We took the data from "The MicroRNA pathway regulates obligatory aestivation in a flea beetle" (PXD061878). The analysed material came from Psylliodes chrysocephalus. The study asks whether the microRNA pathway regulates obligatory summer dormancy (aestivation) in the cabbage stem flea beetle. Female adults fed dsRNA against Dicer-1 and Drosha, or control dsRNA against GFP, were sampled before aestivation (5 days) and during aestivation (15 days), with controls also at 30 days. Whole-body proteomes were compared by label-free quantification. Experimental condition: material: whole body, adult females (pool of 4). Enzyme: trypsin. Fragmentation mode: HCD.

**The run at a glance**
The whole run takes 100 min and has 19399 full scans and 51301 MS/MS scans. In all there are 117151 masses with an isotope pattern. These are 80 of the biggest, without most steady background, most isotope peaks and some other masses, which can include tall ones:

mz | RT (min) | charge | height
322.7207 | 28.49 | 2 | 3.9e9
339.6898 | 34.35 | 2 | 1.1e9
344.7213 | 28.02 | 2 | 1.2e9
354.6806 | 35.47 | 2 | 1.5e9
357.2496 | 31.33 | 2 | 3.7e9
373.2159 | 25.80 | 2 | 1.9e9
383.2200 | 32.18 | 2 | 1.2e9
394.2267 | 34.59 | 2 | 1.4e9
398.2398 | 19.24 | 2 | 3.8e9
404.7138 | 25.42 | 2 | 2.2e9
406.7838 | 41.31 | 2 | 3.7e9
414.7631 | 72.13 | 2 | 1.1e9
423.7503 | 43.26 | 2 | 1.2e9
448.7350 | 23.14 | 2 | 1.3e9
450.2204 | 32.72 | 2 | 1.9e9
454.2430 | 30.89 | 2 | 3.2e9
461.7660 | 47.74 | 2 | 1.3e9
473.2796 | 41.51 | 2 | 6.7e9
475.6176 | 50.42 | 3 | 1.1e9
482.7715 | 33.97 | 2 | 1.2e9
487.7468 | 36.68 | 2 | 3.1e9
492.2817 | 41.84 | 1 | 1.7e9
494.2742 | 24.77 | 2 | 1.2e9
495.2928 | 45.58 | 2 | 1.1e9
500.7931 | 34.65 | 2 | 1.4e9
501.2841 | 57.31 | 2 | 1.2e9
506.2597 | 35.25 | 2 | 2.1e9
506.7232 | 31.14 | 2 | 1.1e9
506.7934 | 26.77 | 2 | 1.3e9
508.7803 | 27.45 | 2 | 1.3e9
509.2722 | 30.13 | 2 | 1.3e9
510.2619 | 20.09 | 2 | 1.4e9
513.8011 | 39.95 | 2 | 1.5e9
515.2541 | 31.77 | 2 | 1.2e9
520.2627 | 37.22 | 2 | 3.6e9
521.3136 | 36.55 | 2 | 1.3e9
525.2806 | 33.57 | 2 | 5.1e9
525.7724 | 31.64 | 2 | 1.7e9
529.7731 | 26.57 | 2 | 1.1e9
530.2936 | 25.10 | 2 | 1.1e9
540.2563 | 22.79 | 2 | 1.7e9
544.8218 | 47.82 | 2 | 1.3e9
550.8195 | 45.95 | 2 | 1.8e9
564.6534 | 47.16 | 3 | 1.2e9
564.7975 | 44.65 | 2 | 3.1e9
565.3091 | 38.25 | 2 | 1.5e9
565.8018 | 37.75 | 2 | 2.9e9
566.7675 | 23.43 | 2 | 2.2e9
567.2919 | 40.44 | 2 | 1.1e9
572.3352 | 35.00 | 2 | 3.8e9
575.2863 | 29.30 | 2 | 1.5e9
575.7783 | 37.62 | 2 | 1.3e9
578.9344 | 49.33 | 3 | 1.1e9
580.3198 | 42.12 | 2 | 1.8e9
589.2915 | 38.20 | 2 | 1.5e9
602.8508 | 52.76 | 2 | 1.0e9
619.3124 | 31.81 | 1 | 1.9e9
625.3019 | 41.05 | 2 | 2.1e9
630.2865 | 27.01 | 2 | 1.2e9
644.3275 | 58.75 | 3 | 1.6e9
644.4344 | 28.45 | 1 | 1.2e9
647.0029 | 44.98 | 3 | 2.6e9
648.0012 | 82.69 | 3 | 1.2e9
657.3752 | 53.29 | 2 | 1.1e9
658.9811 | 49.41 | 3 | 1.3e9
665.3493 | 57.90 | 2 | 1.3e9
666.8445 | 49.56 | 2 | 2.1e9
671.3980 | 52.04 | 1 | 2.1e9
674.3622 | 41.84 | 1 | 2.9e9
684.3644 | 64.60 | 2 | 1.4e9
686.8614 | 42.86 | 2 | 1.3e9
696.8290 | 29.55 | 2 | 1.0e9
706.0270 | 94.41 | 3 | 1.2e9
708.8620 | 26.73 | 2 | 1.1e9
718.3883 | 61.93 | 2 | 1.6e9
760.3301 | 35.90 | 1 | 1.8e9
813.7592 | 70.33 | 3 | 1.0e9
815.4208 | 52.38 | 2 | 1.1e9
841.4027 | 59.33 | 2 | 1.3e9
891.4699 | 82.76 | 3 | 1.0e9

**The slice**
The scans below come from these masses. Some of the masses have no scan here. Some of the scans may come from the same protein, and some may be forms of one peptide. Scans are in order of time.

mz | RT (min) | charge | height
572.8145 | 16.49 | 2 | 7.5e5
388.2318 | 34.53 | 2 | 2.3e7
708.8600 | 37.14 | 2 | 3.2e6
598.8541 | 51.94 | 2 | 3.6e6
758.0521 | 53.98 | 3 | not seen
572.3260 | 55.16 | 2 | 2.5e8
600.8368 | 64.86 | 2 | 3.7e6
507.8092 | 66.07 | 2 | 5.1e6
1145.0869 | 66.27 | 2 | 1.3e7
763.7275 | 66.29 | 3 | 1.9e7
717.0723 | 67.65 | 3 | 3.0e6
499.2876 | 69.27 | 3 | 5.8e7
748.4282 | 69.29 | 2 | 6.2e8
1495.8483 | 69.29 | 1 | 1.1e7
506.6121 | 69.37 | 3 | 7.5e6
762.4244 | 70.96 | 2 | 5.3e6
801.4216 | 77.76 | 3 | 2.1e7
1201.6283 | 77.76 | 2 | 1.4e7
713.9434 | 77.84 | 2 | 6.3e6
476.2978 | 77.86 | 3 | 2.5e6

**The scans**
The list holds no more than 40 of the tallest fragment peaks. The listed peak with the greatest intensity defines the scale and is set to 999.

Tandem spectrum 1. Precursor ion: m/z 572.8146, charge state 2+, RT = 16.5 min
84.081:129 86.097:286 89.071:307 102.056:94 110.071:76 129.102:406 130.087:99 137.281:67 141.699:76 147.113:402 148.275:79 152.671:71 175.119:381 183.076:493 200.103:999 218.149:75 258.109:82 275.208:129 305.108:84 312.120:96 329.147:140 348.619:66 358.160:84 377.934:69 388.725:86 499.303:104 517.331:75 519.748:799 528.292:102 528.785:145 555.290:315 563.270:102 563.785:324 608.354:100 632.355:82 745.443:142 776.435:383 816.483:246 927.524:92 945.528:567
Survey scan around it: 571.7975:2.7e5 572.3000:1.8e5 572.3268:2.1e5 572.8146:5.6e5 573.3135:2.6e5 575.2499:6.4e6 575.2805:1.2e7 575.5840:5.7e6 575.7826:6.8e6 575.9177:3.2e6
Fragment assignments: 147.113: y1; 275.208: y2; 517.331: y4; 632.355: y5; 745.443: y6; 816.483: y7; 945.528: y8; 200.103: b2; 329.147: b3; 129.102: y1-H2O; 130.087: y1-NH3; 927.524: y8-H2O; 528.292: y9-H2O^2; 528.785: y9-NH3^2; 183.076: b2-NH3; 312.120: b3-NH3; 258.109: internal QE; 358.160: internal IDE; 84.081: Imm-K-NH3; 86.097: Imm-L/I; 102.056: Imm-E
Rank 1: AQEAIDEIKK - high, 99%

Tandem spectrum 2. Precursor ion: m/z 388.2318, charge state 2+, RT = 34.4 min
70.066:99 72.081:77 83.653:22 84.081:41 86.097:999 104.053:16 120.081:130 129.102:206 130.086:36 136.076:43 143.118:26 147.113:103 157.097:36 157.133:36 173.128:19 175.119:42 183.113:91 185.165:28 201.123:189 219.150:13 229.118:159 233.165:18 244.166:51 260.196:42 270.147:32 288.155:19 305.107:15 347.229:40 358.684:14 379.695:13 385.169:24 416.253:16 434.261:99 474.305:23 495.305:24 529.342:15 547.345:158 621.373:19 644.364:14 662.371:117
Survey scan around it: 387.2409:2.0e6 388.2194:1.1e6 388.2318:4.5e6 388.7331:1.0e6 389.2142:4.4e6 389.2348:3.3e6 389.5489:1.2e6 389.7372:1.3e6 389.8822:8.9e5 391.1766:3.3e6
Fragment assignments: 147.113: y1; 260.196: y2; 347.229: y3; 434.261: y4; 547.345: y5; 662.371: y6; 229.118: b2; 129.102: y1-H2O; 130.086: y1-NH3; 416.253: y4-H2O; 644.364: y6-H2O; 201.123: a2; 270.147: internal LSS-H2O; 288.155: internal LSS; 84.081: Imm-K-NH3; 86.097: Imm-L/I
Rank 1: LDLSSLK - fairly high, 90%

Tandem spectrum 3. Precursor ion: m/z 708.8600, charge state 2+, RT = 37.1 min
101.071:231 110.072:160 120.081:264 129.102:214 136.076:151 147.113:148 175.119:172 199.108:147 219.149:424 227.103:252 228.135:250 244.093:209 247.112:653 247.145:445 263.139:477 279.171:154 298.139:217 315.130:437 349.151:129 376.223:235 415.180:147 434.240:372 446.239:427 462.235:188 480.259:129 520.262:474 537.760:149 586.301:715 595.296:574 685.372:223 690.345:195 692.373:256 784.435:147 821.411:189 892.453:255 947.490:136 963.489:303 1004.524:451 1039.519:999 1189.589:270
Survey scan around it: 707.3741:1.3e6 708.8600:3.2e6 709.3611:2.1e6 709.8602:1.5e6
Fragment assignments: 175.119: y1; 446.239: y4; 692.373: y6; 821.411: y7; 892.453: y8; 963.489: y9; 1189.589: y11; 595.296: y11^2; 228.135: b2; 537.760: y10-H2O^2; 298.139: internal PEA; 120.081: Imm-F
Rank 1: LNPEAAEFVPSSR - high, 99%

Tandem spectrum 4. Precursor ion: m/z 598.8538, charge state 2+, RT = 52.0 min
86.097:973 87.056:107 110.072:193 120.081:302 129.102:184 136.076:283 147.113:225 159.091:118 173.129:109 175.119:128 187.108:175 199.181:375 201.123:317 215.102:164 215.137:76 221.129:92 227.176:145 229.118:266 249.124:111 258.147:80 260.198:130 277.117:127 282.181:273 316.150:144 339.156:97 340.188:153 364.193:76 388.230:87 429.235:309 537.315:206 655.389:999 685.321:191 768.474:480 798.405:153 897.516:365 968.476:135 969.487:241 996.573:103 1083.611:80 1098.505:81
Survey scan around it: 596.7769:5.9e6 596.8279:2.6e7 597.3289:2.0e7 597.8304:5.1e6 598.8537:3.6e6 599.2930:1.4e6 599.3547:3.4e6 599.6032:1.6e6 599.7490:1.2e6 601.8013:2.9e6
Fragment assignments: 175.119: y1; 388.230: y4; 655.389: y7; 768.474: y8; 897.516: y9; 1083.611: y11; 201.123: b2; 429.235: b4; 282.181: b3-H2O; 173.129: a2; 187.108: internal SV; 229.118: internal VE; 316.150: internal SVE; 86.097: Imm-L/I
Rank 1: LSVEIGPLGGVR - high, 99%

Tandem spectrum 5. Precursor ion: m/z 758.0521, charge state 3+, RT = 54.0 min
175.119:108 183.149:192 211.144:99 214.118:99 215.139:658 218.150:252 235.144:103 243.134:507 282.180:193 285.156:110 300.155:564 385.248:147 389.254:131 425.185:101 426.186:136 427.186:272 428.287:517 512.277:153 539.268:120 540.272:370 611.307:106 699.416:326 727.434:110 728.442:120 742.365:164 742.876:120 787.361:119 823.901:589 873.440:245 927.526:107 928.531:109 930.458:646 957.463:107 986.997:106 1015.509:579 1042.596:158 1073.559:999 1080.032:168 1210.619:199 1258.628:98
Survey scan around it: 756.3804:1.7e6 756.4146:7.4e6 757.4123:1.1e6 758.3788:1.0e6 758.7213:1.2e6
Fragment assignments: 175.119: y1; 389.254: y3; 1073.559: y10; 1210.619: y11; 742.365: y13^2; 823.901: y14^2; 873.440: y15^2; 930.458: y16^2; 986.997: y17^2; 1015.509: y18^2; 1080.032: y19^2; 243.134: b2; 300.155: b3; 215.139: a2; 214.118: internal NV; 285.156: internal GIN
Rank 1: IEGINVYC(+57.02)LHPGSINTDLTR - high, 99%

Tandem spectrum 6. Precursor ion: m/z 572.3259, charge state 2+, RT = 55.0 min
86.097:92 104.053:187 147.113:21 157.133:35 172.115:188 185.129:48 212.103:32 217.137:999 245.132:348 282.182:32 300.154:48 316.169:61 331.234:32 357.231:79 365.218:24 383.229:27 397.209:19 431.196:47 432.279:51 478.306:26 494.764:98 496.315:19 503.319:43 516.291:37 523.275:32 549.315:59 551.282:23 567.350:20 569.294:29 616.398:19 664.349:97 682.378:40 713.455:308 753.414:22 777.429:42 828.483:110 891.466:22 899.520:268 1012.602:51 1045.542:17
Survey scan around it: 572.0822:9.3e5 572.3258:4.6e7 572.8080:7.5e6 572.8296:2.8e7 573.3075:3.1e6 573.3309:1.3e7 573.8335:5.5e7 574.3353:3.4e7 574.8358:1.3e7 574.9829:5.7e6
Fragment assignments: 147.113: y1; 331.234: y3; 432.279: y4; 503.319: y5; 616.398: y6; 713.455: y7; 357.231: y7^2; 828.483: y8; 899.520: y9; 1012.602: y10; 245.132: b2; 316.169: b3; 431.196: b4; 217.137: a2; 157.133: internal LA-CO; 185.129: internal LA; 282.182: internal PLA; 300.154: internal LAD; 383.229: internal PLAT; 397.209: internal LADP; 496.315: internal PLATL; 567.350: internal PLATLA; 86.097: Imm-L/I; 104.053: Imm-M
Rank 1: MLADPLATLAK - high, 99%

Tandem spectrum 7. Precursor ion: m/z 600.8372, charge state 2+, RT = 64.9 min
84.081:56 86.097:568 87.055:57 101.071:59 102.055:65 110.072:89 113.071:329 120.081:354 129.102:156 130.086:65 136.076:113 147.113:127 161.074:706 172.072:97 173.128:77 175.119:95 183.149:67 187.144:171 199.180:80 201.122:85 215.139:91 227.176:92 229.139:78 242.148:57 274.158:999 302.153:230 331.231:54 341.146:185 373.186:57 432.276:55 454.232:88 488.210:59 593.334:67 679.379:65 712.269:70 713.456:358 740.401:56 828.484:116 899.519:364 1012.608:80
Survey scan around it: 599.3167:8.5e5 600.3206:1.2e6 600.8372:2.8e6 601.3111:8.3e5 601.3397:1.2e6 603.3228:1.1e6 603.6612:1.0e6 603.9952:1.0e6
Against scan 6, this peptide measures about 57.02 Da heavier. Recurring here: scan 6's y1, y3, y4, y7, y8, y9 and y10. Moved by the same mass: that scan's b2 to 302.153, b3 to 373.186, b4 to 488.210.
Fragment assignments: 147.113: y1; 331.231: y3; 432.276: y4; 713.456: y7; 828.484: y8; 899.519: y9; 1012.608: y10; 302.153: b2; 373.186: b3; 488.210: b4; 129.102: y1-H2O; 130.086: y1-NH3; 201.122: y2-NH3; 161.074: a1; 274.158: a2; 187.144: internal TL-CO; 215.139: internal TL; 84.081: Imm-K-NH3; 86.097: Imm-L/I
Rank 1: (+57.02)-MLADPLATLAK - medium, 80%; alternatively M(+57.02)LADPLATLAK - very low, 10%; alternatively another sequence or form - very low, 10%
Same sequence; the site is what is uncertain.

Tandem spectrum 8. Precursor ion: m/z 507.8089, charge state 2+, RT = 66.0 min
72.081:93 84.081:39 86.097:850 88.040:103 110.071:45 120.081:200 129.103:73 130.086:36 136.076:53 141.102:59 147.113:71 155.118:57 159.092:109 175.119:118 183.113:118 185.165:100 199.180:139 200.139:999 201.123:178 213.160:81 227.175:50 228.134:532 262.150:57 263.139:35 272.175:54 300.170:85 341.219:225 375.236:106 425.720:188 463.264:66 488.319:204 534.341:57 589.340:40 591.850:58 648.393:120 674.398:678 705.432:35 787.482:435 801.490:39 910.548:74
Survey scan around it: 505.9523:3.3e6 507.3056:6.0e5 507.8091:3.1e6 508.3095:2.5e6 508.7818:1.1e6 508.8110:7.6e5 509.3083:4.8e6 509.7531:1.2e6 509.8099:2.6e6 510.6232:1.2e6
Fragment assignments: 175.119: y1; 262.150: y2; 375.236: y3; 488.319: y4; 674.398: y5; 787.482: y6; 228.134: b2; 341.219: b3; 200.139: a2; 183.113: internal LS-H2O; 199.180: internal LI-CO; 201.123: internal LS; 227.175: internal LI; 272.175: internal IW-CO; 300.170: internal IW; 86.097: Imm-L/I; 159.092: Imm-W
Rank 1: NLIWLLSR - high, 99%

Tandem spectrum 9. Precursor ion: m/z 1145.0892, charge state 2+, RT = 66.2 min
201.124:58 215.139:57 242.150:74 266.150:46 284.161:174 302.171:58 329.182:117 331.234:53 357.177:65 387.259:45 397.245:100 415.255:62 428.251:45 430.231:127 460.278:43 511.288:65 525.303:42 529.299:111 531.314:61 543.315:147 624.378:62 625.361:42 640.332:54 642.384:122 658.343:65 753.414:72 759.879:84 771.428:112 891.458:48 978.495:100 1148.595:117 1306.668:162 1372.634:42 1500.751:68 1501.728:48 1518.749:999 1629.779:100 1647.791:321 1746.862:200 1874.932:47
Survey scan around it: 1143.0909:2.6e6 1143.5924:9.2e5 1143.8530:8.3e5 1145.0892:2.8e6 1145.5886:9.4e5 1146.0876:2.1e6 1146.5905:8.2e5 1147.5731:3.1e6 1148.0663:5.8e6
Fragment assignments: 331.234: y3; 460.278: y4; 531.314: y5; 891.458: y8; 978.495: y9; 1148.595: y11; 1306.668: y13; 1518.749: y15; 759.879: y15^2; 1647.791: y16; 1746.862: y17; 1874.932: y18; 215.139: b2; 302.171: b3; 415.255: b4; 543.315: b5; 642.384: b6; 771.428: b7; 1500.751: y15-H2O; 1501.728: y15-NH3; 1629.779: y16-H2O; 284.161: b3-H2O; 397.245: b4-H2O; 525.303: b5-H2O; 624.378: b6-H2O; 625.361: b6-NH3; 753.414: b7-H2O; 387.259: a4; 201.124: internal SL; 242.150: internal LQ; 329.182: internal SLQ; 357.177: internal QVE; 428.251: internal SLQV; 430.231: internal TSLQ
Rank 1: ITSLQVEPDGTGLSC(+57.02)SLAEAIK - high, 99%

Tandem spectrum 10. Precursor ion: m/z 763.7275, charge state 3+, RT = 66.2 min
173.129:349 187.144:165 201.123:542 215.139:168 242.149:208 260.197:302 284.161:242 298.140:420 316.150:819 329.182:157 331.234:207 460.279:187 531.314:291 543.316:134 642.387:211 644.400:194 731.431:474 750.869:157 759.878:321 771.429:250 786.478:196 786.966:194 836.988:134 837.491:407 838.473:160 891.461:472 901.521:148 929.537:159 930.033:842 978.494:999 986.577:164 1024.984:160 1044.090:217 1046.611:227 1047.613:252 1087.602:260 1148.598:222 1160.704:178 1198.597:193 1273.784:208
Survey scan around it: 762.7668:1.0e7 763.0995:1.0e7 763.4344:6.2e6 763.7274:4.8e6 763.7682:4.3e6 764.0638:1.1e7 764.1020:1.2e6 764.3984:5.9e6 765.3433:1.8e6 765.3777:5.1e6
Same neutral mass as scan 9, in a different charge state and at about the same time. The peaks in common include scan 9's b7, y3, y4, y5, y8, y9, y11 and y15^2.
Fragment assignments: 260.197: y2; 331.234: y3; 460.279: y4; 531.314: y5; 644.400: y6; 731.431: y7; 891.461: y8; 978.494: y9; 1148.598: y11; 759.878: y15^2; 215.139: b2; 543.316: b5; 642.387: b6; 771.429: b7; 1198.597: b12; 750.869: y15-H2O^2; 284.161: b3-H2O; 187.144: a2; 173.129: internal SL-CO; 201.123: internal SL; 242.149: internal LQ; 329.182: internal SLQ
Rank 1: ITSLQVEPDGTGLSC(+57.02)SLAEAIK - high, 99%

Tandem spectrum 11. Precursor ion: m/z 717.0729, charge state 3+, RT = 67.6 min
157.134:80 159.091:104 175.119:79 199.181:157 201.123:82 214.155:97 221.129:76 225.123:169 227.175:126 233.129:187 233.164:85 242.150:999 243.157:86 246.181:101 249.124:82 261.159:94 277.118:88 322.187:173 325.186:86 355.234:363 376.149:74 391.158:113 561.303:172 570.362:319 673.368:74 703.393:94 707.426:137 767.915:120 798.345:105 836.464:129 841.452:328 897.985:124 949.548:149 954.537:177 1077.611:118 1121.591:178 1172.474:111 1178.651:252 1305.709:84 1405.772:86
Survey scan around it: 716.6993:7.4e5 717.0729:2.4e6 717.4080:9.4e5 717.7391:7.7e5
Fragment assignments: 246.181: y2; 570.362: y5; 707.426: y6; 836.464: y7; 949.548: y8; 1077.611: y9; 1178.651: y10; 1405.772: y12; 703.393: y12^2; 767.915: y13^2; 841.452: y14^2; 897.985: y15^2; 954.537: y16^2; 242.150: b2; 355.234: b3; 225.123: b2-NH3; 214.155: a2; 199.181: internal LI-CO; 227.175: internal LI; 233.164: internal IF-CO; 249.124: internal FE-CO; 261.159: internal IF; 277.118: internal FE; 325.186: internal PNI; 391.158: internal FEN
Rank 1: IQLIFENLTQLEHPNIVK - high, 99%

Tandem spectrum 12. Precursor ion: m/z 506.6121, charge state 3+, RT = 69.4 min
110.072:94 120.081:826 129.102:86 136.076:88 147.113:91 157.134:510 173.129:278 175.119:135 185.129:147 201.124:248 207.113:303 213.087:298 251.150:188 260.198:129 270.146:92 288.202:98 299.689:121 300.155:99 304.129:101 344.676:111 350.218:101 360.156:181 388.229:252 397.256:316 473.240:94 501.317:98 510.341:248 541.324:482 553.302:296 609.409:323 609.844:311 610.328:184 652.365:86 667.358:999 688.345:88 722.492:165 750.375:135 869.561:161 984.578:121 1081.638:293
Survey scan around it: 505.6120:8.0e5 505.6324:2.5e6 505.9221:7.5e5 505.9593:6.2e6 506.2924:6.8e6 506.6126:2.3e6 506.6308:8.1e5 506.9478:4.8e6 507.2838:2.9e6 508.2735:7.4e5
Fragment assignments: 175.119: y1; 388.229: y4; 501.317: y5; 299.689: y6^2; 553.302: y11^2; 609.844: y12^2; 667.358: y13^2; 185.129: b2; 300.155: b3; 157.134: a2
Rank 1: ALDLSVEIGPLGGVR + a sodium ion in place of a proton (+21.982 Da) (site open) - fairly high, 90%

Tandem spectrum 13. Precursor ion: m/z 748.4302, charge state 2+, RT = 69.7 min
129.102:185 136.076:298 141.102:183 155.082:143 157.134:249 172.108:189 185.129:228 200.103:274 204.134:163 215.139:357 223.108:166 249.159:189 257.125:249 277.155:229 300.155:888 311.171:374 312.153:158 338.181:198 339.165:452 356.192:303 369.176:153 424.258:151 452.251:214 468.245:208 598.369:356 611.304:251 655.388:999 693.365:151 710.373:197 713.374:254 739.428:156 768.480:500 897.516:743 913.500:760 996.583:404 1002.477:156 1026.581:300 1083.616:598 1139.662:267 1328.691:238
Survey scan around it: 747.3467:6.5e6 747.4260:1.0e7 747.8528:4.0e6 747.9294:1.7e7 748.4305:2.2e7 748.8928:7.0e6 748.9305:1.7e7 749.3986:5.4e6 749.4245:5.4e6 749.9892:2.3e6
Against scan 4, this peptide measures about 299.15 Da heavier. The peaks in common include that scan's y7, y8, y9 and y11.
Fragment assignments: 598.369: y6; 655.388: y7; 768.480: y8; 897.516: y9; 996.583: y10; 1083.616: y11; 185.129: b2; 300.155: b3; 710.373: b7-H2O; 157.134: a2; 739.428: p-H2O^2; 155.082: internal GP; 424.258: internal PLGGV
Rank 1: ALDLSVEIGPLGGVR - high, 99%

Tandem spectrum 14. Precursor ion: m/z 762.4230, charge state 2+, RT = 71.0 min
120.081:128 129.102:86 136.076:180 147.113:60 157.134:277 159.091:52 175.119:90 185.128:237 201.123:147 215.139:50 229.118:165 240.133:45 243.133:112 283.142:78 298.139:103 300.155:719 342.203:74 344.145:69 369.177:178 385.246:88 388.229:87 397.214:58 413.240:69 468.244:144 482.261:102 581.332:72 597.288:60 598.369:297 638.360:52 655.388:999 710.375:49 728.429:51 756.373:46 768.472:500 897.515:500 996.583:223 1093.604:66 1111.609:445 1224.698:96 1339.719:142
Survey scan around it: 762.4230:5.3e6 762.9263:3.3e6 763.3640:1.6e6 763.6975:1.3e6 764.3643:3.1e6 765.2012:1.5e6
Relative to scan 13, this peptide measures about 27.99 Da heavier. The peaks in common include scan 13's b2, b3, y6, y7, y8, y9 and y10. Shifted by that mass: scan 13's y11 to 1111.609.
Fragment assignments: 175.119: y1; 388.229: y4; 598.369: y6; 655.388: y7; 768.472: y8; 897.515: y9; 996.583: y10; 1111.609: y11; 1224.698: y12; 1339.719: y13; 185.128: b2; 300.155: b3; 413.240: b4; 756.373: b7; 638.360: y7-NH3; 1093.604: y11-H2O; 157.134: a2; 385.246: a4; 201.123: internal LD-CO; 215.139: internal EI-CO; 229.118: internal LD; 243.133: internal EI; 342.203: internal LDL; 344.145: internal DLS(+27.99)
Rank 1: ALDLS(+27.99)VEIGPLGGVR - fairly high, 90%

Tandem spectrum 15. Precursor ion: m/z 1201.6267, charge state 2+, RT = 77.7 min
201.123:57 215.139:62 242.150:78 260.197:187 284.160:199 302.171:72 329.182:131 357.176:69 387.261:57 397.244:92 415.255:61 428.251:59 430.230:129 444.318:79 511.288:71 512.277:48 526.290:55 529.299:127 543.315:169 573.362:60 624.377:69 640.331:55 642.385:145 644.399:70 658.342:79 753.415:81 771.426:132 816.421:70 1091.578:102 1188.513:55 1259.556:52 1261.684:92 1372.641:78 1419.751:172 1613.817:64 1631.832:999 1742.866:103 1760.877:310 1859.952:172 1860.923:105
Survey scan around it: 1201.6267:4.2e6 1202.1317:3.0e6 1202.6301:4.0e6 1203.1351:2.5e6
Relative to scan 9, the neutral mass is about 113.08 Da heavier. Shared peaks include that scan's b2, b3, b4, b5, b6 and b7. Moved by the same mass: that scan's y3 to 444.318 (y4 here), y4 to 573.362 (y5 here), y5 to 644.399 (y6 here), y9 to 1091.578 (y10 here), y11 to 1261.684 (y12 here).
Fragment assignments: 260.197: y2; 444.318: y4; 573.362: y5; 644.399: y6; 1091.578: y10; 1261.684: y12; 1419.751: y14; 1631.832: y16; 816.421: y16^2; 1760.877: y17; 1859.952: y18; 215.139: b2; 302.171: b3; 415.255: b4; 543.315: b5; 642.385: b6; 771.426: b7; 1613.817: y16-H2O; 1742.866: y17-H2O; 284.160: b3-H2O; 397.244: b4-H2O; 526.290: b5-NH3; 624.377: b6-H2O; 753.415: b7-H2O; 387.261: a4; 201.123: internal SL; 242.150: internal LQ; 329.182: internal SLQ; 357.176: internal QVE; 428.251: internal SLQV; 430.230: internal TSLQ
Rank 1: ITSLQVEPDGTGLSC(+57.02)SLAEAIKL - high, 99%

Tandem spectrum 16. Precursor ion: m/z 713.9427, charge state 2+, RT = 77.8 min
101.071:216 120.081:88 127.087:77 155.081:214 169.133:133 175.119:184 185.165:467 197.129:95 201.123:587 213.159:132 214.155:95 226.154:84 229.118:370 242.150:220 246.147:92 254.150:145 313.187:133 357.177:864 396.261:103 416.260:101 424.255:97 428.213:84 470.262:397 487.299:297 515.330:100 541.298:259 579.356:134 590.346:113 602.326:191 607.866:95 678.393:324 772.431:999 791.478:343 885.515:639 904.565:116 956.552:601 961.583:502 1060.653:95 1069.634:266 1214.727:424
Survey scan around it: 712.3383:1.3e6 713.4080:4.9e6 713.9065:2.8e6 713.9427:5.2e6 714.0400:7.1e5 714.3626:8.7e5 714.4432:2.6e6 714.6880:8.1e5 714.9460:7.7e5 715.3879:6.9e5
Fragment assignments: 175.119: y1; 416.260: y3; 515.330: y4; 678.393: y5; 791.478: y6; 904.565: y7; 961.583: y8; 1060.653: y9; 579.356: y10^2; 1214.727: y11; 607.866: y11^2; 213.159: b2; 185.165: a2; 254.150: internal GPV; 101.071: Imm-Q
Rank 1: VIGPVGLLYVLQR - high, 99%

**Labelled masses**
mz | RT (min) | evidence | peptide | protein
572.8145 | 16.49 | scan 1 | AQEAIDEIKK | Retinol dehydrogenase 11 (A0A9P0CYP2)
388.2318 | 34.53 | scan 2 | LDLSSLK | Retinol dehydrogenase 11 (A0A9P0CYP2)
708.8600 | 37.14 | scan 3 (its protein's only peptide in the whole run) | LNPEAAEFVPSSR | Polyadenylate-binding protein-interacting protein 2B (A0A9P0CMY4) (rests on one peptide)
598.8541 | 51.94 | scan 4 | LSVEIGPLGGVR | Peroxiredoxin-5 (A0A9P0D5G5)
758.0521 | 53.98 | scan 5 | IEGINVYC(+57.02)LHPGSINTDLTR | Retinol dehydrogenase 11 (A0A9P0CYP2)
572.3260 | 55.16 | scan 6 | MLADPLATLAK | Peroxiredoxin-5 (A0A9P0D5G5)
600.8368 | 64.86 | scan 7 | (+57.02)-MLADPLATLAK (site uncertain) | Peroxiredoxin-5 (A0A9P0D5G5)
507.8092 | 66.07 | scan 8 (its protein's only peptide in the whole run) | NLIWLLSR | CRAL-TRIO domain-containing protein (A0A9P0GHK5) (rests on one peptide)
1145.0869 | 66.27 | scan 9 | ITSLQVEPDGTGLSC(+57.02)SLAEAIK | Peroxiredoxin-5 (A0A9P0D5G5)
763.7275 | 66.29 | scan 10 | ITSLQVEPDGTGLSC(+57.02)SLAEAIK | Peroxiredoxin-5 (A0A9P0D5G5)
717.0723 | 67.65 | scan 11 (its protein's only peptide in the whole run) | IQLIFENLTQLEHPNIVK | Nuclear receptor-binding protein homolog (A0A9P0D5K3) (rests on one peptide)
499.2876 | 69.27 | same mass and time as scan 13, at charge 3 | ALDLSVEIGPLGGVR | Peroxiredoxin-5 (A0A9P0D5G5)
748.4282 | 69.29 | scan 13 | ALDLSVEIGPLGGVR | Peroxiredoxin-5 (A0A9P0D5G5)
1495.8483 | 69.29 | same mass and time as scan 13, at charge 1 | ALDLSVEIGPLGGVR | Peroxiredoxin-5 (A0A9P0D5G5)
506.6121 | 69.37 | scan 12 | ALDLSVEIGPLGGVR + a sodium ion in place of a proton (+21.982 Da) (site open) | Peroxiredoxin-5 (A0A9P0D5G5)
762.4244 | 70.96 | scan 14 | ALDLS(+27.99)VEIGPLGGVR | Peroxiredoxin-5 (A0A9P0D5G5)
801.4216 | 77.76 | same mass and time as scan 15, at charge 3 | ITSLQVEPDGTGLSC(+57.02)SLAEAIKL | Peroxiredoxin-5 (A0A9P0D5G5)
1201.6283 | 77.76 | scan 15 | ITSLQVEPDGTGLSC(+57.02)SLAEAIKL | Peroxiredoxin-5 (A0A9P0D5G5)
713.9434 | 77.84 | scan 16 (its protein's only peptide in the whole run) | VIGPVGLLYVLQR | Protein N-terminal asparagine amidohydrolase (A0A9P0DC08) (rests on one peptide)
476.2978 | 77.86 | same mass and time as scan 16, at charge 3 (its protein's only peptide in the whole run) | VIGPVGLLYVLQR | Protein N-terminal asparagine amidohydrolase (A0A9P0DC08) (rests on one peptide)

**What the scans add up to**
- Scans 1, 2 and 5: 3 peptides of Retinol dehydrogenase 11 (PSYICH_LOCUS10804, A0A9P0CYP2). These scans cover residues 54-63, 79-85 and 208-227 of its 313 residues.
- Scans 4, 6, 7, 9, 10, 12, 13, 14 and 15: 5 peptides of Peroxiredoxin-5 (PSYICH_LOCUS14510, A0A9P0D5G5). These scans cover residues 127-152 and 165-187 of its 187 residues.